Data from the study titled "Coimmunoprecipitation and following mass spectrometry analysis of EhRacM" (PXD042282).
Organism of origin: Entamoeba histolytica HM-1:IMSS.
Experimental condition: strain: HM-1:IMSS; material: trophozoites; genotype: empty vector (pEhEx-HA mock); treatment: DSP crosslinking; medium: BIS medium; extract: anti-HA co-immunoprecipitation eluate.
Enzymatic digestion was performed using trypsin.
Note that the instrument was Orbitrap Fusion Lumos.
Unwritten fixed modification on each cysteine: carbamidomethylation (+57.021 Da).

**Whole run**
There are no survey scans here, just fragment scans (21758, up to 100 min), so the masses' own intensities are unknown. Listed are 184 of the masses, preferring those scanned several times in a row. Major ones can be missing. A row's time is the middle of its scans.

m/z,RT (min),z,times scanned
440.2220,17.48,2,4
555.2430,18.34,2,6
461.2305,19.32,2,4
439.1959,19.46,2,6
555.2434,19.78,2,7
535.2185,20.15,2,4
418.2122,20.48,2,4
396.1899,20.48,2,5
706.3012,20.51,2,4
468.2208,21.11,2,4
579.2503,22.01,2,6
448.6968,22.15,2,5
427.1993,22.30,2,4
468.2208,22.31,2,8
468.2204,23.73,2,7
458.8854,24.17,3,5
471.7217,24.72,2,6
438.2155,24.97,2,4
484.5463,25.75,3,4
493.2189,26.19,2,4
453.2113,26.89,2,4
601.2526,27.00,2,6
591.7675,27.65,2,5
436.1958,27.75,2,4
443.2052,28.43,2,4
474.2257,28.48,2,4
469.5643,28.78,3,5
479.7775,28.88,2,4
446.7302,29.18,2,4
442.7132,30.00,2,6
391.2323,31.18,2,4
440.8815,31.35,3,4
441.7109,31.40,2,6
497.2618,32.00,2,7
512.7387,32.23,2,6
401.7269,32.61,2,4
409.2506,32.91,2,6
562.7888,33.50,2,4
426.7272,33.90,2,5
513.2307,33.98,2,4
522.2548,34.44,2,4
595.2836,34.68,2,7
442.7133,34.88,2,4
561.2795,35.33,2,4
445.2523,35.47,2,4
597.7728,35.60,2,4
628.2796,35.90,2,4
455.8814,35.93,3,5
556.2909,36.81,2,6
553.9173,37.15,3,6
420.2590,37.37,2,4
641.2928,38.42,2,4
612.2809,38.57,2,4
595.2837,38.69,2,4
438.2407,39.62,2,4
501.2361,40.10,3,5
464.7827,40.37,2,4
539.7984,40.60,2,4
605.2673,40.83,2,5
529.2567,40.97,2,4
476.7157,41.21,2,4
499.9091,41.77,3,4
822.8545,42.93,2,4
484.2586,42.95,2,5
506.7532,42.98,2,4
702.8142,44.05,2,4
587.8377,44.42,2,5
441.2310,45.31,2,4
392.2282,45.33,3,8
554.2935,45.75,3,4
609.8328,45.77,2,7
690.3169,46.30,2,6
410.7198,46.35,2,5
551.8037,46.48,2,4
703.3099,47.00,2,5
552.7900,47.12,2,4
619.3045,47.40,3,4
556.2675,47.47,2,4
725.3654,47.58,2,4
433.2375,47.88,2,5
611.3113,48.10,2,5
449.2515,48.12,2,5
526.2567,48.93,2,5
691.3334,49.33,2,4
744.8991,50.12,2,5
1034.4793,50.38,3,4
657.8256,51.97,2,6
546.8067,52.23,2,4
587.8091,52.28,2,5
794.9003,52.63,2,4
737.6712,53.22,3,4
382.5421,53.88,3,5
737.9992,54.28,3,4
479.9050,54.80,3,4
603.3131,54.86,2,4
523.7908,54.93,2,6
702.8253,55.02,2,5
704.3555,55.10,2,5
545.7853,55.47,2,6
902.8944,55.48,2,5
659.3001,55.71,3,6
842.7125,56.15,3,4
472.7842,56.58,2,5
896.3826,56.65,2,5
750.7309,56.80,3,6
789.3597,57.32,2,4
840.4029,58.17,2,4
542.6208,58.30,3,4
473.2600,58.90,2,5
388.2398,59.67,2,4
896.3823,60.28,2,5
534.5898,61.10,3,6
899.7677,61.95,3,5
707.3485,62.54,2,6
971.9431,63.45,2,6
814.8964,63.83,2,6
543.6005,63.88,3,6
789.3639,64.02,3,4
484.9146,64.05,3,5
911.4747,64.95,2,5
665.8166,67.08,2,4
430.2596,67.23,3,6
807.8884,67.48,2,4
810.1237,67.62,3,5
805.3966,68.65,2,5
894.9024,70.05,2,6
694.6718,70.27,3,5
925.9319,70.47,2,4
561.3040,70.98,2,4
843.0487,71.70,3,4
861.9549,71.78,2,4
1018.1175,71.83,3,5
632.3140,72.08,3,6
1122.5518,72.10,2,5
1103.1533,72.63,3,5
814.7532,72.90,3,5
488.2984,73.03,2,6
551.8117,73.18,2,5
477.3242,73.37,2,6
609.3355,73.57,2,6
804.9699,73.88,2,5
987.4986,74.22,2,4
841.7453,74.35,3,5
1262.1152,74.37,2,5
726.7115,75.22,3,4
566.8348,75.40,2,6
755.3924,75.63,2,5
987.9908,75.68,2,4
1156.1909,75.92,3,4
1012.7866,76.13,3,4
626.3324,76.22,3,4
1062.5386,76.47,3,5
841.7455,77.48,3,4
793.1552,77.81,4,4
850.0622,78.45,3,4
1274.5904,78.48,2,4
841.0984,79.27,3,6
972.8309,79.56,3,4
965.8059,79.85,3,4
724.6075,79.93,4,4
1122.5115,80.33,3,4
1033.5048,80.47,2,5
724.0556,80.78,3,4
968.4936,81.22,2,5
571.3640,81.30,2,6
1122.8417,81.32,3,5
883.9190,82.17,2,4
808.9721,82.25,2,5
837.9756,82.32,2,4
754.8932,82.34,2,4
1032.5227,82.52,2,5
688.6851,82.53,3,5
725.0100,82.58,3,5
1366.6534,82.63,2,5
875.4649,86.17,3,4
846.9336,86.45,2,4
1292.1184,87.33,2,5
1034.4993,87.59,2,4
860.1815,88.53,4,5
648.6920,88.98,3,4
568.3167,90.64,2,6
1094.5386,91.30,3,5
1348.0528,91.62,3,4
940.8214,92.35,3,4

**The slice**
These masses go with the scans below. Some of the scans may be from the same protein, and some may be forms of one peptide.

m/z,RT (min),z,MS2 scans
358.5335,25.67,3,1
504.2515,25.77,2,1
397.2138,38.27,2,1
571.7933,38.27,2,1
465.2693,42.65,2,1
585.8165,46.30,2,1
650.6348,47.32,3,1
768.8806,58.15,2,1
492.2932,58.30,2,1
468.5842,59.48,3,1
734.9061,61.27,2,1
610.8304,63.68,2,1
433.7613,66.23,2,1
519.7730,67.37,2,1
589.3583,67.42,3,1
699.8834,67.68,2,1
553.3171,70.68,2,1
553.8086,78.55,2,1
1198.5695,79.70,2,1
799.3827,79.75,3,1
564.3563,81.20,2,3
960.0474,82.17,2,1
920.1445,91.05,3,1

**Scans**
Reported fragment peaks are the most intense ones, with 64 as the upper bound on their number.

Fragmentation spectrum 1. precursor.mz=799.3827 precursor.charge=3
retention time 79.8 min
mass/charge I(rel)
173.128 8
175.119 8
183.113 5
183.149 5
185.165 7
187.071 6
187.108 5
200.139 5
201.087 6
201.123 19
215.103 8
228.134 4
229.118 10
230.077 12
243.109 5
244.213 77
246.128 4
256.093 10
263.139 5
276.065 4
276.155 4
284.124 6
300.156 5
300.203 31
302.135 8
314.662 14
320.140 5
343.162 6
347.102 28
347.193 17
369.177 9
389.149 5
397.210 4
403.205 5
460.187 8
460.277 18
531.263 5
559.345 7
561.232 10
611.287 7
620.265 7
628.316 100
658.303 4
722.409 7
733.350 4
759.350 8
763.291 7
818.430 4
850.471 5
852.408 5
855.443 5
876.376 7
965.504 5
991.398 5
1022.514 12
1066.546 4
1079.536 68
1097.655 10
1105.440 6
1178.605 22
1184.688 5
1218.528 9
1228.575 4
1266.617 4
Best match: DACLTSDIDNLVGGDQYVIAEK
Estimated confidence: very high, 99%
From: ATP-binding cassette, putative (EHI_095820, C4M3D9)
Explained peaks:
ion	m/z
b2	187.071
internal-GGD	230.077
y2	276.155
internal-IDN	343.162
b3	347.102
y3	347.193
b4	460.187
y4	460.277
y10-H2O²⁺	531.263
y5	559.345
b5	561.232
y6	722.409
b7	763.291
y7	850.471
b8	876.376
b9	991.398
y9	1022.514
y10	1079.536
b10	1105.440
y11	1178.605
b11	1218.528

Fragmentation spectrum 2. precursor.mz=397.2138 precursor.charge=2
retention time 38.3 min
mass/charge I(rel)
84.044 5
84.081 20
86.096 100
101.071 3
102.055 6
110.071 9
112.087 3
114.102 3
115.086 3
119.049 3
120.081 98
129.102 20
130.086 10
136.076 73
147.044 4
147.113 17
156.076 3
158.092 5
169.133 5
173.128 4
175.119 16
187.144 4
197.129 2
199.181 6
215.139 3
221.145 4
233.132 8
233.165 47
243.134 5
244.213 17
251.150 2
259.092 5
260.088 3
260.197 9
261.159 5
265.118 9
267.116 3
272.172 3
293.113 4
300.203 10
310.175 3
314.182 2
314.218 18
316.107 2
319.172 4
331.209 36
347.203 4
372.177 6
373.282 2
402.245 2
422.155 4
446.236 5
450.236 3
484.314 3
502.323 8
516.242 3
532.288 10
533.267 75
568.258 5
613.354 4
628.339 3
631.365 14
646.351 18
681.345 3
Best match: FLSDGVR
Estimated confidence: high, 90%
From: Ubiquitin-like protein (EHI_170060, C4M1C8)
Explained peaks:
ion	m/z
imm. L/I	86.096
imm. R-NH3	112.087
imm. F	120.081
y1-NH3	158.092
y1	175.119
a2	233.165
internal-SDG	260.088
b2	261.159
y3-NH3	314.182
y3	331.209
y4	446.236
y5-NH3	516.242
y5	533.267
y6-H2O	628.339
y6	646.351

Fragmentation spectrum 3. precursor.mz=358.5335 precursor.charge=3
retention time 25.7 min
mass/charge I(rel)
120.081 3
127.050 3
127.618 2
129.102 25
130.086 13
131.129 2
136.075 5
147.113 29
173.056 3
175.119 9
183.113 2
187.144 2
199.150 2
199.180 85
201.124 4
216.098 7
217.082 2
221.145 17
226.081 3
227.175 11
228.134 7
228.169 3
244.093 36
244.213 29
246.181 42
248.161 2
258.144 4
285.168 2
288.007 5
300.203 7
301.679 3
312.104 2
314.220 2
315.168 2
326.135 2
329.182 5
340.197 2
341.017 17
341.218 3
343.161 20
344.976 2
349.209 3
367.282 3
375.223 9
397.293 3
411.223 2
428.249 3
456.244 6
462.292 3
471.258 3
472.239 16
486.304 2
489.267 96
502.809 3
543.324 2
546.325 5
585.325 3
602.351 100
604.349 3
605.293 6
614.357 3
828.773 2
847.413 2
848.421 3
Best match: no peptide assigned

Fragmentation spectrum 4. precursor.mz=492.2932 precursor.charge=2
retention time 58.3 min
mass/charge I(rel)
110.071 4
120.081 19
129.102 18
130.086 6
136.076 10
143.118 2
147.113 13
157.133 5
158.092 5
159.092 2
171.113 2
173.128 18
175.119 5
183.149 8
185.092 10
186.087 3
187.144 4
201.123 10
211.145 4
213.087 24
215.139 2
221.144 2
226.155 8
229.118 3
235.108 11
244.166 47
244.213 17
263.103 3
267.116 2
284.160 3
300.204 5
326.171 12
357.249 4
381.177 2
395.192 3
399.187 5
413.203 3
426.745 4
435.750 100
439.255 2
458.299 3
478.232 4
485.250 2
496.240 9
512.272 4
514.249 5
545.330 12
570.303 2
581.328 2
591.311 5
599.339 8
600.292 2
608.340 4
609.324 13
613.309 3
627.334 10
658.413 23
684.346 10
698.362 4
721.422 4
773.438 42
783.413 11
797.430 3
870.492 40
Best match: IPDLSTLPK
Estimated confidence: very high, 99%
From: ATP-binding cassette, putative (EHI_095820, C4M3D9)
Explained peaks:
ion	m/z
y1-H2O	129.102
y1-NH3	130.086
y1	147.113
internal-LS-CO	173.128
a2	183.149
internal-PD-CO	185.092
internal-TL-CO	187.144
internal-LS	201.123
b2	211.145
internal-PD	213.087
internal-TL	215.139
y2-H2O	226.155
internal-DL	229.118
y2	244.166
b3	326.171
y3	357.249
internal-PDLS	413.203
y8-H2O²⁺	426.745
y8²⁺	435.750
b4	439.255
y4	458.299
internal-PDLST	514.249
y5	545.330
a6	599.339
b6-H2O	609.324
b6	627.334
y6	658.413
y7	773.438
y8	870.492

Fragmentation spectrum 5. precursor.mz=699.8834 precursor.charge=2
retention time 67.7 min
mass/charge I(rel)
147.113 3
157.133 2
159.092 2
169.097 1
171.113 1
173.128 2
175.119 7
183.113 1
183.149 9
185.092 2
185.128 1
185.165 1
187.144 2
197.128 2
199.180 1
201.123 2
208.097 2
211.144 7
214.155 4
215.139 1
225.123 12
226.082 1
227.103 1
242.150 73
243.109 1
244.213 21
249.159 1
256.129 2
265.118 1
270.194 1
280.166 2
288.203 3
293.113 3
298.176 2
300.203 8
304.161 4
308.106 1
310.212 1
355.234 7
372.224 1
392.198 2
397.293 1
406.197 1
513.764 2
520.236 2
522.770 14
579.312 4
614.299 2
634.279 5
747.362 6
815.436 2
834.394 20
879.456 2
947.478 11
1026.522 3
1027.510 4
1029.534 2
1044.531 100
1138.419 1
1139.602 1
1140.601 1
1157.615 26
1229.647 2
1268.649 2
Best match: LQLPLSLNSEER
Estimated confidence: very high, 99%
From: AVL9/DENND6 domain-containing protein (EHI_078290, C4M548)
Explained peaks:
ion	m/z
internal-LS-CO	173.128
y1	175.119
internal-LS-H2O	183.113
internal-LP-CO	183.149
internal-LS	201.123
internal-LP	211.144
a2	214.155
b2-NH3	225.123
b2	242.150
internal-PLS-H2O	280.166
internal-PLS	298.176
y2	304.161
b3	355.234
y9-H2O²⁺	513.764
y4	520.236
y9²⁺	522.770
y10²⁺	579.312
y5	634.279
y6	747.362
y7	834.394
y8	947.478
y9-H2O	1026.522
y9-NH3	1027.510
y9	1044.531
y10-H2O	1139.602
y10-H2O iso1	1140.601
y10	1157.615
y11-NH3	1268.649

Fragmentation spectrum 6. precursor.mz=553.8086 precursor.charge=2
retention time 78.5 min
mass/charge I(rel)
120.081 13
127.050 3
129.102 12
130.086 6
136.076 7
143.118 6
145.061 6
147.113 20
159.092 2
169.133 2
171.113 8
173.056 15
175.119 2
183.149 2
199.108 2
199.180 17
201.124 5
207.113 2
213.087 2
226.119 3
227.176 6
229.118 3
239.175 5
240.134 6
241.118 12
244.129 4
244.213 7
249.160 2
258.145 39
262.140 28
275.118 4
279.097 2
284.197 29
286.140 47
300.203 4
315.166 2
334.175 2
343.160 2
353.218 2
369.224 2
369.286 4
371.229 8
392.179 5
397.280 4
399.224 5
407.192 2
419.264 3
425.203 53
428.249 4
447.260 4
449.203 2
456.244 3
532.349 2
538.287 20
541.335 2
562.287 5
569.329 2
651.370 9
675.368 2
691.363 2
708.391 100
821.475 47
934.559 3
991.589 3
Best match: N[Deamidated]GLIGLIYDK
Estimated confidence: very high, 99%
From: ATP-binding cassette, putative (EHI_095820, C4M3D9)
Explained peaks:
ion	m/z
y1-H2O	129.102
y1-NH3	130.086
imm. Y	136.076
internal-GL-CO	143.118
a2	145.061
y1	147.113
internal-GL	171.113
b2	173.056
internal-LI-CO	199.180
internal-LI	227.176
y2-H2O	244.129
a3	258.145
y2	262.140
internal-YD	279.097
internal-GLI	284.197
b3	286.140
a4	371.229
internal-IYD	392.179
internal-LIGL	397.280
b4	399.224
y3-H2O	407.192
y3	425.203
a5	428.249
internal-GLIY	447.260
b5	456.244
y4	538.287
a6	541.335
b6	569.329
y5	651.370
y6-NH3	691.363
y6	708.391
y7	821.475
y8	934.559
y9	991.589

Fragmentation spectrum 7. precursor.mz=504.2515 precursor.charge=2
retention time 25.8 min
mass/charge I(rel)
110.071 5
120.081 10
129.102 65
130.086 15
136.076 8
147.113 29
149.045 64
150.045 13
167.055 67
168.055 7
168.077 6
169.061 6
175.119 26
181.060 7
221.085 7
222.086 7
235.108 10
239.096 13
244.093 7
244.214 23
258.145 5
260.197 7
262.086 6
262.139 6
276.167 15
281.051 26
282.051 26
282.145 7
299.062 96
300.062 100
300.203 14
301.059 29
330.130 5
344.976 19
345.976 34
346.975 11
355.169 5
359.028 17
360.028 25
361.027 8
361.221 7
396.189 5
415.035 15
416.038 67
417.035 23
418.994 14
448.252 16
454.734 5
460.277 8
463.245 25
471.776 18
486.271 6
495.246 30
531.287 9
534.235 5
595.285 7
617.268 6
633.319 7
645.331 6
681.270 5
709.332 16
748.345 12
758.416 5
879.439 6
Best match: QGLNM[Oxidation]SSVR
Estimated confidence: high, 90%
From: Ubiquitin-like protein (EHI_170060, C4M1C8)
Explained peaks:
ion	m/z
b2-H2O	168.077
b2-NH3	169.061
y1	175.119
b3-NH3	282.145
y6²⁺	355.169
y3	361.221
b4-NH3	396.189
y4	448.252
precursor-H2O²⁺	495.246
y5-CH4SO	531.287
y5	595.285
y6-CH4SO	645.331
y6	709.332
y7-CH4SO	758.416
y8	879.439

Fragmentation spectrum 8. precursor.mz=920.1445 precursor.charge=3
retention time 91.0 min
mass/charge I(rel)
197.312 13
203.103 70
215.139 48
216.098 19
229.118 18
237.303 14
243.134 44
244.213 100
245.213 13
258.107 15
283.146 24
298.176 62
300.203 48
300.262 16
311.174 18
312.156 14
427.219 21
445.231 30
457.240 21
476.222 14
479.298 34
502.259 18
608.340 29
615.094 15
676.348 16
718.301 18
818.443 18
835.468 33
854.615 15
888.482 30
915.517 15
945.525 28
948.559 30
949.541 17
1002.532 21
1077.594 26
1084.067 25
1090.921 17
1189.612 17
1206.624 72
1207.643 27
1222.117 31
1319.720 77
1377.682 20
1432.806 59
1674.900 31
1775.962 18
Best match: TTLEFYDLTNQLLEEINIEGFKK
Estimated confidence: very high, 99%
From: Selenoprotein F/M domain-containing protein (EHI_182530, C4LV34)
Explained peaks:
ion	m/z
b2	203.103
internal-TL	215.139
internal-TN	216.098
internal-DL	229.118
internal-LE	243.134
b3-H2O	298.176
b4-H2O	427.219
b4	445.231
internal-LTNQ	457.240
y4	479.298
y5	608.340
y7-NH3	818.443
y7	835.468
y15²⁺	888.482
y8	948.559
y17²⁺	1002.532
y9	1077.594
y18²⁺	1084.067
y10-NH3	1189.612
y20²⁺	1222.117
y11	1319.720
y12	1432.806
y14	1674.900
y15	1775.962

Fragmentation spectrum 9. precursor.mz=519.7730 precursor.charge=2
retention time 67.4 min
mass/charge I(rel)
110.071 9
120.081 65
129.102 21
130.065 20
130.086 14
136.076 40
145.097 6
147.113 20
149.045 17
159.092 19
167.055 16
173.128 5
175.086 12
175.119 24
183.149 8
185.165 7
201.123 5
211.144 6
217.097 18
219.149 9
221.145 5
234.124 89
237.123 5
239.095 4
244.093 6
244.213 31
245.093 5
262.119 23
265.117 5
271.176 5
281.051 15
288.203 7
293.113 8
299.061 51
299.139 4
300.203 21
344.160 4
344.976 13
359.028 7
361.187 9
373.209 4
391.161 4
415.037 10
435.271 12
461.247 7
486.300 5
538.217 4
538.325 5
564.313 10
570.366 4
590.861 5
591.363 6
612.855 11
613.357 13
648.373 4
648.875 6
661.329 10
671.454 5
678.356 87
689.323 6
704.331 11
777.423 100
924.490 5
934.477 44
Best match: NFVNEFIR
Estimated confidence: very high, 99%
From: AVL9/DENND6 domain-containing protein (EHI_078290, C4M548)
Explained peaks:
ion	m/z
imm. F	120.081
y1	175.119
a2	234.124
internal-NE	244.093
b2-NH3	245.093
b2	262.119
y2-NH3	271.176
y2	288.203
b3-NH3	344.160
b3	361.187
internal-NEF	391.161
y3	435.271
y4	564.313
y5-NH3	661.329
y5	678.356
y6	777.423
y7	924.490

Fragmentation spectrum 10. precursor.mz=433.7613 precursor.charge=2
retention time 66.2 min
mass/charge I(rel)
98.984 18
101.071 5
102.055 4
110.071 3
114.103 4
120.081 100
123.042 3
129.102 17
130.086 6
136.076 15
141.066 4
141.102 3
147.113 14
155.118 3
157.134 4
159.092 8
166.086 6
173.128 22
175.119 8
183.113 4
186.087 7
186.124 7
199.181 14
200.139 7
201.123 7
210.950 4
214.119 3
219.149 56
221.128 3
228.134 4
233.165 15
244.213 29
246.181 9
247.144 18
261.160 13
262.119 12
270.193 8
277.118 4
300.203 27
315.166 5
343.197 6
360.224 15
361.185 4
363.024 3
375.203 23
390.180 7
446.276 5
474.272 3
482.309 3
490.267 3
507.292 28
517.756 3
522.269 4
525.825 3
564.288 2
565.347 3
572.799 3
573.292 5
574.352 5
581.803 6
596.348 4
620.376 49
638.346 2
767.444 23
Best match: VFIFNVK
Estimated confidence: very high, 99%
From: AVL9/DENND6 domain-containing protein (EHI_078290, C4M548)
Explained peaks:
ion	m/z
imm. F	120.081
y1-H2O	129.102
y1-NH3	130.086
y1	147.113
internal-NV-CO	186.124
internal-NV	214.119
a2	219.149
internal-FI-CO	233.165
y2	246.181
b2	247.144
internal-FI	261.160
internal-FN	262.119
y3-NH3	343.197
b3	360.224
internal-FNV	361.185
internal-IFN	375.203
internal-IFNV	474.272
y4-NH3	490.267
b4	507.292
internal-FIFN	522.269
y5	620.376
y6	767.444

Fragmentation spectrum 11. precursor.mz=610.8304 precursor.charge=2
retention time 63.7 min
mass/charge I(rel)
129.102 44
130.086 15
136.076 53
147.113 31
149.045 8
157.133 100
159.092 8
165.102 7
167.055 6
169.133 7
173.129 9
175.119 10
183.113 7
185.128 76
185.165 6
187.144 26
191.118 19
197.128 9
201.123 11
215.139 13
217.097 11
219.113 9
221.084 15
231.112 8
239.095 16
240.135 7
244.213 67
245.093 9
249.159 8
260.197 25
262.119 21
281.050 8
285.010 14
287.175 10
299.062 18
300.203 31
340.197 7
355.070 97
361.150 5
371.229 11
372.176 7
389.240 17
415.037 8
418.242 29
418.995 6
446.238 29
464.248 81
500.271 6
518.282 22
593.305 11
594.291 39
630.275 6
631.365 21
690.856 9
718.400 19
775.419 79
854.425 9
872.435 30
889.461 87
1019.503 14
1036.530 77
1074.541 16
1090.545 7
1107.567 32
Best match: LAFNGSLEELK
Estimated confidence: very high, 99%
From: ATP-binding cassette, putative (EHI_095820, C4M3D9)
Explained peaks:
ion	m/z
y1-H2O	129.102
y1-NH3	130.086
y1	147.113
a2	157.133
internal-SL-CO	173.129
internal-SL-H2O	183.113
b2	185.128
internal-AF-CO	191.118
internal-SL	201.123
internal-AF	219.113
y2	260.197
internal-FN	262.119
y3-H2O	371.229
internal-LEE	372.176
y3	389.240
a4	418.242
b4	446.238
y4-H2O	500.271
y4	518.282
y5	631.365
y6	718.400
y7	775.419
y8-NH3	872.435
y8	889.461
y9-NH3	1019.503
y9	1036.530
b10	1074.541
y10-NH3	1090.545
y10	1107.567

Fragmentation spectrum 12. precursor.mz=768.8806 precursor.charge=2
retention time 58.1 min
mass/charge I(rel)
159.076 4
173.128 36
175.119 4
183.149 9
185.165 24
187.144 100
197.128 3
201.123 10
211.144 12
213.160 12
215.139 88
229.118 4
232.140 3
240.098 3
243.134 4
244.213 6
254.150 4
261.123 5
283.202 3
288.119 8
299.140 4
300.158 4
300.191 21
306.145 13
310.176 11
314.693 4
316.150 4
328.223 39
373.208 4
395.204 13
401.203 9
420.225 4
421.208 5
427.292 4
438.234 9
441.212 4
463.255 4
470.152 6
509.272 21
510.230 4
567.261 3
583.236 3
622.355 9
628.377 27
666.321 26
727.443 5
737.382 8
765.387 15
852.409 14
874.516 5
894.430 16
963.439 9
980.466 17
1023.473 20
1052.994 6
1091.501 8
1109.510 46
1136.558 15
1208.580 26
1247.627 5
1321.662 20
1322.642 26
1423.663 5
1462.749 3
Best match: ITGELEEVGVDYGR
Estimated confidence: very high, 99%
From: AVL9/DENND6 domain-containing protein (EHI_078290, C4M548)
Explained peaks:
ion	m/z
internal-TG	159.076
y1	175.119
a2	187.144
b2-H2O	197.128
internal-EV-CO	201.123
b2	215.139
internal-EV	229.118
y2	232.140
internal-EL	243.134
b3-H2O	254.150
internal-TGE	288.119
internal-GEL	300.158
a4	373.208
y3	395.204
b4	401.203
y4	510.230
y6	666.321
y7	765.387
y8	894.430
y9	1023.473
y10	1136.558
y13	1423.663
Likely also present: TILVEQDDIAQYK (2+, m/z 768.40): y2 310.176, b3 328.223, b4 427.292, y3 438.234, y4 509.272, y5 622.355, y6 737.382, y7 852.409, y8 980.466, y9 1109.510, y10 1208.580, y11 1321.662

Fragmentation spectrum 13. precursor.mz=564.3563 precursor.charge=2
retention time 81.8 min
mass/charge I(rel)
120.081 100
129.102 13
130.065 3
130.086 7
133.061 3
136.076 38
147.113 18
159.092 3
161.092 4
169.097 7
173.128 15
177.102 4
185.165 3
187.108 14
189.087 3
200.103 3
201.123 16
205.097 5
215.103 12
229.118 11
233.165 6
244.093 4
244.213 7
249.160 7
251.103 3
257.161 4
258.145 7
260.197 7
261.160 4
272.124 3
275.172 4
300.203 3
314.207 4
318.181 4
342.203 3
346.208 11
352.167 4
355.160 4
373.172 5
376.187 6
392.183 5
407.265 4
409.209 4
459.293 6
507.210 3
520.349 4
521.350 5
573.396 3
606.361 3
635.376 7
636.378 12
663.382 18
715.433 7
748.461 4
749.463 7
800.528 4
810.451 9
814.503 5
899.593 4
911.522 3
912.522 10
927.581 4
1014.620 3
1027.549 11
Best match: LDVNIISLIK
Estimated confidence: high, 90%
Competing matches: SLLVLDNILK (very low, 5%)
Different peptides fit this precursor.
From: AVL9/DENND6 domain-containing protein (EHI_078290, C4M548)
Explained peaks under the best match:
ion	m/z
y1-H2O	129.102
y1-NH3	130.086
y1	147.113
a2	201.123
b2	229.118
y2	260.197
y5	573.396
y7	800.528
y8	899.593
y9	1014.620
Likely also present: TSTTVDQFFGFIAQK (3+, m/z 563.95): b2 189.087, y2 275.172, y3 346.208, y4 459.293, y5 606.361, y6 663.382, y7 810.451

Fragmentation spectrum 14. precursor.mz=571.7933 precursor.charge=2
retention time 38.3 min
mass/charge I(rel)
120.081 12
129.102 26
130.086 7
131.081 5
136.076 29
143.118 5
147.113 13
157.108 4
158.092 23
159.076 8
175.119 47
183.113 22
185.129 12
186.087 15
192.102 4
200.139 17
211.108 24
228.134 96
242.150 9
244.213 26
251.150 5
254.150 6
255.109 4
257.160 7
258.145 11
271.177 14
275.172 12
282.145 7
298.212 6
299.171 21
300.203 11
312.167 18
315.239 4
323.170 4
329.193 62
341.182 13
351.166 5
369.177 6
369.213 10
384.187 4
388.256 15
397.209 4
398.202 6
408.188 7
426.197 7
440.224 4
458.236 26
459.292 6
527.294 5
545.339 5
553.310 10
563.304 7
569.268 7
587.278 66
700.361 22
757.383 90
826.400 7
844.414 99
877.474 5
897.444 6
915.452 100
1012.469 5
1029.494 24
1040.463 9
Best match: LNASGIEEPGR
Estimated confidence: very high, 99%
From: ATP-binding cassette, putative (EHI_095820, C4M3D9)
Explained peaks:
ion	m/z
internal-AS-CO	131.081
y1-H2O	157.108
y1-NH3	158.092
internal-AS	159.076
y1	175.119
internal-NA	186.087
a2	200.139
b2-NH3	211.108
b2	228.134
internal-SGI	258.145
a3	271.177
b3-NH3	282.145
b3	299.171
y3-NH3	312.167
y3	329.193
b4-NH3	369.177
b5-NH3	426.197
y4-H2O	440.224
y4	458.236
y5-H2O	569.268
y5	587.278
y6	700.361
y7	757.383
y8-H2O	826.400
y8	844.414
y9-H2O	897.444
y9	915.452
y10-NH3	1012.469
y10	1029.494

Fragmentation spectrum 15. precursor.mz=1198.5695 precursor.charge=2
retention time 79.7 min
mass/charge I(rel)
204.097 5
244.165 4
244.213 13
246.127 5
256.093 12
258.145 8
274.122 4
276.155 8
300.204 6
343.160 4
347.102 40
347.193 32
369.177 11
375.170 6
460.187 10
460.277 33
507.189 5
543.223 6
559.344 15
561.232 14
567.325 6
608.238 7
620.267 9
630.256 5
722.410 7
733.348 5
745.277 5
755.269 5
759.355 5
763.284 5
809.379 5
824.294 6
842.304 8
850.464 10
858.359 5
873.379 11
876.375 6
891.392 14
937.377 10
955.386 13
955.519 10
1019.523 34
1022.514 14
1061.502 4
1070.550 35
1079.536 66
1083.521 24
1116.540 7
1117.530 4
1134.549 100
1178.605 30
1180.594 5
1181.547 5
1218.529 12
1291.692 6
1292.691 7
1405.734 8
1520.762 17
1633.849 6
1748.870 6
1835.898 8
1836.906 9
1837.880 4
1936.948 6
Same neutral mass as scan 1, in a different charge state and at about the same time. The peaks in common include that scan's y3, y4, y5, y6, y7, y9, y10 and y11.
Best match: DACLTSDIDNLVGGDQYVIAEK
Estimated confidence: very high, 99%
From: ATP-binding cassette, putative (EHI_095820, C4M3D9)
Explained peaks:
ion	m/z
internal-CL-CO	246.127
y2-H2O	258.145
internal-CL	274.122
y2	276.155
internal-IDN	343.160
b3	347.102
y3	347.193
internal-CLT	375.170
b4	460.187
y4	460.277
b5-H2O	543.223
y5	559.344
b5	561.232
b6-H2O	630.256
y6	722.410
b7-H2O	745.277
b7	763.284
y7	850.464
b8-H2O	858.359
b8	876.375
y9	1022.514
y10	1079.536
y11	1178.605
b11	1218.529
y12	1291.692
y12 iso1	1292.691
y13	1405.734
y14	1520.762
y15	1633.849
y16	1748.870
y17	1835.898
y17 iso1	1836.906
y18	1936.948

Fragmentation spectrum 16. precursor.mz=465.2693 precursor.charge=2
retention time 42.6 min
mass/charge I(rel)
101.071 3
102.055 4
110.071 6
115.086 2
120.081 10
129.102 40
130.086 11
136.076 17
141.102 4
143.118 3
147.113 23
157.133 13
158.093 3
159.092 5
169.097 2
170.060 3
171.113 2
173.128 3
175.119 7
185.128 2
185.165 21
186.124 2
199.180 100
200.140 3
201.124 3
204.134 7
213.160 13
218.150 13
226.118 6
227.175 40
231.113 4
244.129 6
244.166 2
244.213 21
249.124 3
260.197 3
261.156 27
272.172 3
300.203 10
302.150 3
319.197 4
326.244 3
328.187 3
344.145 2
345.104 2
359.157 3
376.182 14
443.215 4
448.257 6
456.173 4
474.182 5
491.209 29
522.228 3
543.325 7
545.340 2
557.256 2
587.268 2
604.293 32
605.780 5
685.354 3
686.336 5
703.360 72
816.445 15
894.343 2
Best match: IIVIDDNK
Estimated confidence: very high, 99%
From: ATP-binding cassette, putative (EHI_095820, C4M3D9)
Explained peaks:
ion	m/z
y1-H2O	129.102
y1-NH3	130.086
y1	147.113
internal-IV-CO	185.165
a2	199.180
internal-IV	213.160
b2	227.175
y2-NH3	244.129
y2	261.156
b3	326.244
internal-VID	328.187
internal-IDD	344.145
internal-DDN	345.104
y3-NH3	359.157
y3	376.182
internal-VIDD	443.215
y4-NH3	474.182
y4	491.209
y5-NH3	587.268
y5	604.293
y6-H2O	685.354
y6-NH3	686.336
y6	703.360
y7	816.445

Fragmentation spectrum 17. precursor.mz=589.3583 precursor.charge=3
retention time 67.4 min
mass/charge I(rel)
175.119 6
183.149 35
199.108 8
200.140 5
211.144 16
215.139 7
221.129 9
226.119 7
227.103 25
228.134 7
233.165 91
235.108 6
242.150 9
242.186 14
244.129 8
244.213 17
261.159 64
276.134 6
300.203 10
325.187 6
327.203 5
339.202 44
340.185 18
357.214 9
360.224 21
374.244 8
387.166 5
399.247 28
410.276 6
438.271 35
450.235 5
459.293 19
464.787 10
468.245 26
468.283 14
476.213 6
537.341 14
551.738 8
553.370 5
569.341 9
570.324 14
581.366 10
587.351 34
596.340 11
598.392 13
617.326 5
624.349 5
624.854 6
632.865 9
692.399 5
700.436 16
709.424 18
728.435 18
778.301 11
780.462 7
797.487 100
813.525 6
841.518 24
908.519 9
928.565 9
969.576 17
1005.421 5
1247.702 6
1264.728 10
Best match: FLLKPELQPIQVVNK
Estimated confidence: very high, 99%
From: ATP-binding cassette, putative (EHI_095820, C4M3D9)
Explained peaks:
ion	m/z
internal-PI-CO	183.149
internal-PE-CO	199.108
internal-QV-CO	200.140
internal-PI	211.144
internal-QP	226.119
internal-PE	227.103
internal-QV	228.134
a2	233.165
internal-LQ	242.150
internal-LK	242.186
y2-NH3	244.129
b2	261.159
b5²⁺	300.203
internal-QVV	327.203
internal-LQP	339.202
internal-PEL	340.185
y3	360.224
b3	374.244
y7²⁺	399.247
internal-PIQV	438.271
y4	459.293
internal-PELQ	468.245
internal-LKPE	468.283
internal-PIQVV	537.341
y5-NH3	570.324
y5	587.351
y11-NH3²⁺	624.349
y11-NH3²⁺ iso1	624.854
y11²⁺	632.865
y6	700.436
b6	728.435
y7-NH3	780.462
y7	797.487
a7	813.525
b7	841.518
y8-NH3	908.519
b8	969.576
y11-NH3	1247.702
y11	1264.728

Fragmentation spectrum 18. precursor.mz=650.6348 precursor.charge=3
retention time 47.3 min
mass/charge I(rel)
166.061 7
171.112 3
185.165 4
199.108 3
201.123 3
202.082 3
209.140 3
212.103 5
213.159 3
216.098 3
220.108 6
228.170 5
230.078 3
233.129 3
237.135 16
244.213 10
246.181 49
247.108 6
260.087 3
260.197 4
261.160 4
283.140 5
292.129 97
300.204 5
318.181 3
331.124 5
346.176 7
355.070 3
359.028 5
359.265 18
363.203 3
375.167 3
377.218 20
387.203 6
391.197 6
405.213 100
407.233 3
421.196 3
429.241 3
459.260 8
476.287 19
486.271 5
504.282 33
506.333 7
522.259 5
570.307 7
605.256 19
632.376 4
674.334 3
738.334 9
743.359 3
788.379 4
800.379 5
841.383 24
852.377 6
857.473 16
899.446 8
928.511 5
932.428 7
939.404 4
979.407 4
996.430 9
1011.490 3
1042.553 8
Best match: VHPTFSGDIGSNSEDM[Oxidation]IK
Estimated confidence: high, 90%
From: AVL9/DENND6 domain-containing protein (EHI_078290, C4M548)
Explained peaks:
ion	m/z
a2	209.140
b2	237.135
y2	260.197
y3	407.233
b8²⁺	421.196
y4	522.259
y6-CH4SO	674.334
y6	738.334
y7-CH4SO	788.379
b8	841.383
y7	852.377
y9-CH4SO	932.428
y8	939.404
y9-NH3	979.407
y9	996.430
b10	1011.490

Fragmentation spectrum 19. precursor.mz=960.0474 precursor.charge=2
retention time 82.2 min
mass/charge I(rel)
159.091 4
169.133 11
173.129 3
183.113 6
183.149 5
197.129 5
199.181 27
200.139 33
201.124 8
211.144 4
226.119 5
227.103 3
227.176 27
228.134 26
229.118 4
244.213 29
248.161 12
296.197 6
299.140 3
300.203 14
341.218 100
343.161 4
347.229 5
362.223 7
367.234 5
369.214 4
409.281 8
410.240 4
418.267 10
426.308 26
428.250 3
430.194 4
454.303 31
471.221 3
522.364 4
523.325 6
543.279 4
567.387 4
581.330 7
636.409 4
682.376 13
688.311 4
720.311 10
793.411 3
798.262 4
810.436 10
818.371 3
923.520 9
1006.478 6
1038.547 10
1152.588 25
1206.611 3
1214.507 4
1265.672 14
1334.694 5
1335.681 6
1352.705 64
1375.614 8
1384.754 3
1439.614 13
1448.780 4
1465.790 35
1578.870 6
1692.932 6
Best match: LINIISLNDIQTYAVTK
Estimated confidence: very high, 99%
From: AP-1 complex subunit gamma (EHI_118480, A0A8U0WP03)
Explained peaks:
ion	m/z
internal-IS-CO	173.129
internal-IS-H2O	183.113
a2	199.181
internal-IN-CO	200.139
internal-IS	201.124
b2	227.176
internal-IN	228.134
internal-DI	229.118
y2	248.161
b3	341.218
internal-LND	343.161
y3	347.229
y4	418.267
a4	426.308
internal-NIIS	428.250
internal-SLND	430.194
b4	454.303
internal-NDIQ	471.221
b5	567.387
y5	581.330
b6-H2O	636.409
y6	682.376
y7-NH3	793.411
y7	810.436
y8	923.520
y9	1038.547
y10	1152.588
y11	1265.672
y12-H2O	1334.694
y12-NH3	1335.681
y12	1352.705
y13	1465.790
y14	1578.870
y15	1692.932

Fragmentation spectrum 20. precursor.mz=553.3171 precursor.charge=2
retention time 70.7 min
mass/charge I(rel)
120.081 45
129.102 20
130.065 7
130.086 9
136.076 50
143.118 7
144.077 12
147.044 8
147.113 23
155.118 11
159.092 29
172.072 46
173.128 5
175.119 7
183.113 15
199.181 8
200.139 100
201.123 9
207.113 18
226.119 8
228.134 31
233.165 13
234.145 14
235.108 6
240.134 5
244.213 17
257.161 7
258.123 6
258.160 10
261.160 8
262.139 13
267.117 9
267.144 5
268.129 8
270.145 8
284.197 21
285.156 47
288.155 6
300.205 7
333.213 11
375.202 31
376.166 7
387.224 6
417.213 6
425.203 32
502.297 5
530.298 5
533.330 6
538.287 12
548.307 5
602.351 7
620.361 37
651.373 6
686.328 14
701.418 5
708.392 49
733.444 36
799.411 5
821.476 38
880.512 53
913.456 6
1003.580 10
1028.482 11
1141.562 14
Relative to scan 6, this peptide measures about 0.98 Da lighter. The peaks in common include that scan's y1, y2, y3, y4, y5, y6 and y7. Moved by the same mass: that scan's b2 to 172.072, b3 to 285.156.
Best match: NGLIGLIYDK
Estimated confidence: very high, 99%
From: ATP-binding cassette, putative (EHI_095820, C4M3D9)
Explained peaks:
ion	m/z
y1-H2O	129.102
y1-NH3	130.086
imm. Y	136.076
a2	144.077
y1	147.113
b2	172.072
a3	257.161
y2	262.139
b3-H2O	267.144
b3-NH3	268.129
internal-GLI	284.197
b3	285.156
y3	425.203
y4	538.287
y5	651.373
y6	708.392
y7	821.476

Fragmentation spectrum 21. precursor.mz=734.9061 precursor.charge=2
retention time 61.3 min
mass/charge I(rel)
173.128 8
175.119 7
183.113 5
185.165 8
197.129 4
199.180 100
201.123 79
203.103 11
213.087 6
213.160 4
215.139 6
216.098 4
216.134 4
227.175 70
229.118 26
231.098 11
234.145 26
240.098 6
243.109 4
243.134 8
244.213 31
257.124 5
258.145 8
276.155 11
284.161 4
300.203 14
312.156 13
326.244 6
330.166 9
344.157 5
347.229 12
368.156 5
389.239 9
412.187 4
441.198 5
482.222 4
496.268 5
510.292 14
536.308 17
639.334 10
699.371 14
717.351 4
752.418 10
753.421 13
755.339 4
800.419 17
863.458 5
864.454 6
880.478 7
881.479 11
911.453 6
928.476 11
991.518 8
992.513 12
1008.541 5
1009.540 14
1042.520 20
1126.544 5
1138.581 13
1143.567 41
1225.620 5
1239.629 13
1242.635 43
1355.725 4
Best match: IIVTNQTYFIEK
Estimated confidence: very high, 99%
From: ATP-binding cassette, putative (EHI_095820, C4M3D9)
Explained peaks:
ion	m/z
internal-VT-CO	173.128
internal-VT-H2O	183.113
internal-IV-CO	185.165
a2	199.180
internal-VT	201.123
internal-IV	213.160
internal-IE-CO	215.139
internal-TN	216.098
b2	227.175
internal-NQ	243.109
internal-IE	243.134
y2-H2O	258.145
y2	276.155
b3	326.244
internal-TNQ	344.157
y3	389.239
internal-TYF	412.187
y4	536.308
y5	699.371
b7-NH3	753.421
y6	800.419
y7-NH3	911.453
y7	928.476
y8	1042.520
y9-NH3	1126.544
y9	1143.567
y10-NH3	1225.620
y10	1242.635
y11	1355.725
Likely also present: DLTEQQLEYLSK (2+, m/z 733.87): b2 229.118, y2 234.145, b3 330.166, y3 347.229, y4 510.292, y5 639.334, y6 752.418, y7 880.478, y8 1008.541

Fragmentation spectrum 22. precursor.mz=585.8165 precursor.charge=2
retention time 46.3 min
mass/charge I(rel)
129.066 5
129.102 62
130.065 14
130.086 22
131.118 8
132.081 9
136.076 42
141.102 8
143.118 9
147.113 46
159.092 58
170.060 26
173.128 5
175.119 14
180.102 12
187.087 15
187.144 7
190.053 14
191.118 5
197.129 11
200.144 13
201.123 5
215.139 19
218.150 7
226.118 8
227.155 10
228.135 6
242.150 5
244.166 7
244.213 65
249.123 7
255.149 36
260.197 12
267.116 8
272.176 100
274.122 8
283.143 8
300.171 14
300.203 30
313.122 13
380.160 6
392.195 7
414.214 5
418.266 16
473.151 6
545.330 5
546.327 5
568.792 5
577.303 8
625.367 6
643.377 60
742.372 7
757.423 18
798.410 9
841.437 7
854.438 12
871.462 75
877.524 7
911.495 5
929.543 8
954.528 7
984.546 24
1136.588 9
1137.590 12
Best match: WINNPQGTLK
Estimated confidence: very high, 99%
From: ATP-binding cassette, putative (EHI_095820, C4M3D9)
Explained peaks:
ion	m/z
y1-H2O	129.102
y1-NH3	130.086
y1	147.113
imm. W	159.092
internal-TL-CO	187.144
internal-TL-H2O	197.129
internal-TL	215.139
internal-PQ	226.118
internal-IN	228.135
y2	260.197
a2	272.176
b2	300.171
b3	414.214
y4	418.266
y5	546.327
precursor-NH3²⁺	577.303
y6-H2O	625.367
y6	643.377
y7	757.423
y8-NH3	854.438
y8	871.462
y9	984.546

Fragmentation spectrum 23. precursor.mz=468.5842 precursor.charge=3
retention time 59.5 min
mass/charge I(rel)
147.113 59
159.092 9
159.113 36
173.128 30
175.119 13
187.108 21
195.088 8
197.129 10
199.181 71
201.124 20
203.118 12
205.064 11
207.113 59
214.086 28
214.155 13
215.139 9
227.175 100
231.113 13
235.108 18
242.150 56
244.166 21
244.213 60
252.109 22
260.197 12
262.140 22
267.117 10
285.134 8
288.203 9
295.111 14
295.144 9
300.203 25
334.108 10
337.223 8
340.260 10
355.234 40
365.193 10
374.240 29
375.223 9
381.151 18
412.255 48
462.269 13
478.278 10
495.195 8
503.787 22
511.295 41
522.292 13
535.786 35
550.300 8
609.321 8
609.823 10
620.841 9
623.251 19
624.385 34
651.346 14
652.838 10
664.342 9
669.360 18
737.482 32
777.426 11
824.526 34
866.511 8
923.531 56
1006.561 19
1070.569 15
Best match: VSFM[Oxidation]GEILHNIK
Estimated confidence: very high, 99%
From: ATP-binding cassette, putative (EHI_095820, C4M3D9)
Explained peaks:
ion	m/z
y1	147.113
a2	159.113
b2	187.108
y2	260.197
internal-M[Oxidation]GE	334.108
internal-LHN	365.193
y3	374.240
y8²⁺	462.269
internal-ILHN	478.278
y9-CH4SO²⁺	503.787
y4	511.295
y9²⁺	535.786
y10²⁺	609.321
y10²⁺ iso1	609.823
y11-CH4SO²⁺	620.841
y5	624.385
y11²⁺	652.838
y7	866.511
y8	923.531
y9	1070.569

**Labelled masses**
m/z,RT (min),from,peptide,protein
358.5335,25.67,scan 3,no label,-
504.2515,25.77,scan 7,QGLNM[Oxidation]SSVR,Ubiquitin-like protein (C4M1C8)
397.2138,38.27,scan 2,FLSDGVR,Ubiquitin-like protein (C4M1C8)
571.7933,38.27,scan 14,LNASGIEEPGR,"ATP-binding cassette, putative (C4M3D9)"
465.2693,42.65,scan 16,IIVIDDNK,"ATP-binding cassette, putative (C4M3D9)"
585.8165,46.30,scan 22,WINNPQGTLK,"ATP-binding cassette, putative (C4M3D9)"
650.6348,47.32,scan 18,VHPTFSGDIGSNSEDM[Oxidation]IK,AVL9/DENND6 domain-containing protein (C4M548)
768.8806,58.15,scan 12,ITGELEEVGVDYGR,AVL9/DENND6 domain-containing protein (C4M548)
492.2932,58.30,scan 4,IPDLSTLPK,"ATP-binding cassette, putative (C4M3D9)"
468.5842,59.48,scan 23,VSFM[Oxidation]GEILHNIK,"ATP-binding cassette, putative (C4M3D9)"
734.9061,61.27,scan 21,IIVTNQTYFIEK,"ATP-binding cassette, putative (C4M3D9)"
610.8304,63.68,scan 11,LAFNGSLEELK,"ATP-binding cassette, putative (C4M3D9)"
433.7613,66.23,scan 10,VFIFNVK,AVL9/DENND6 domain-containing protein (C4M548)
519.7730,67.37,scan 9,NFVNEFIR,AVL9/DENND6 domain-containing protein (C4M548)
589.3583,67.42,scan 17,FLLKPELQPIQVVNK,"ATP-binding cassette, putative (C4M3D9)"
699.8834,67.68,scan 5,LQLPLSLNSEER,AVL9/DENND6 domain-containing protein (C4M548)
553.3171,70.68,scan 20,NGLIGLIYDK,"ATP-binding cassette, putative (C4M3D9)"
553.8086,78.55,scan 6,N[Deamidated]GLIGLIYDK,"ATP-binding cassette, putative (C4M3D9)"
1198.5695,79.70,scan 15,DACLTSDIDNLVGGDQYVIAEK,"ATP-binding cassette, putative (C4M3D9)"
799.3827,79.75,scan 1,DACLTSDIDNLVGGDQYVIAEK,"ATP-binding cassette, putative (C4M3D9)"
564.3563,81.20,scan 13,LDVNIISLIK,AVL9/DENND6 domain-containing protein (C4M548)
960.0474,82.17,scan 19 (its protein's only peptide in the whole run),LINIISLNDIQTYAVTK,AP-1 complex subunit gamma (A0A8U0WP03) (rests on one peptide)
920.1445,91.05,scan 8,TTLEFYDLTNQLLEEINIEGFKK,Selenoprotein F/M domain-containing protein (C4LV34)

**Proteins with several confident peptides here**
- Scans 1, 4, 6, 11, 14, 15, 16, 17, 20, 21, 22 and 23: 10 peptides of ATP-binding cassette, putative (EHI_095820, C4M3D9). These scans cover residues 69-77, 142-151, 187-196, 200-210, 290-301, 405-419, 523-544, 601-612 and 616-634 of its 1337 residues.
- Scans 2 and 7: 2 peptides of Ubiquitin-like protein (EHI_170060, C4M1C8). These scans cover residues 71-86 of its 114 residues.
- Scans 5, 9, 10, 12, 13 and 18: 6 peptides of AVL9/DENND6 domain-containing protein (EHI_078290, C4M548). These scans cover residues 144-153, 200-211, 277-283, 333-354 and 378-395 of its 500 residues.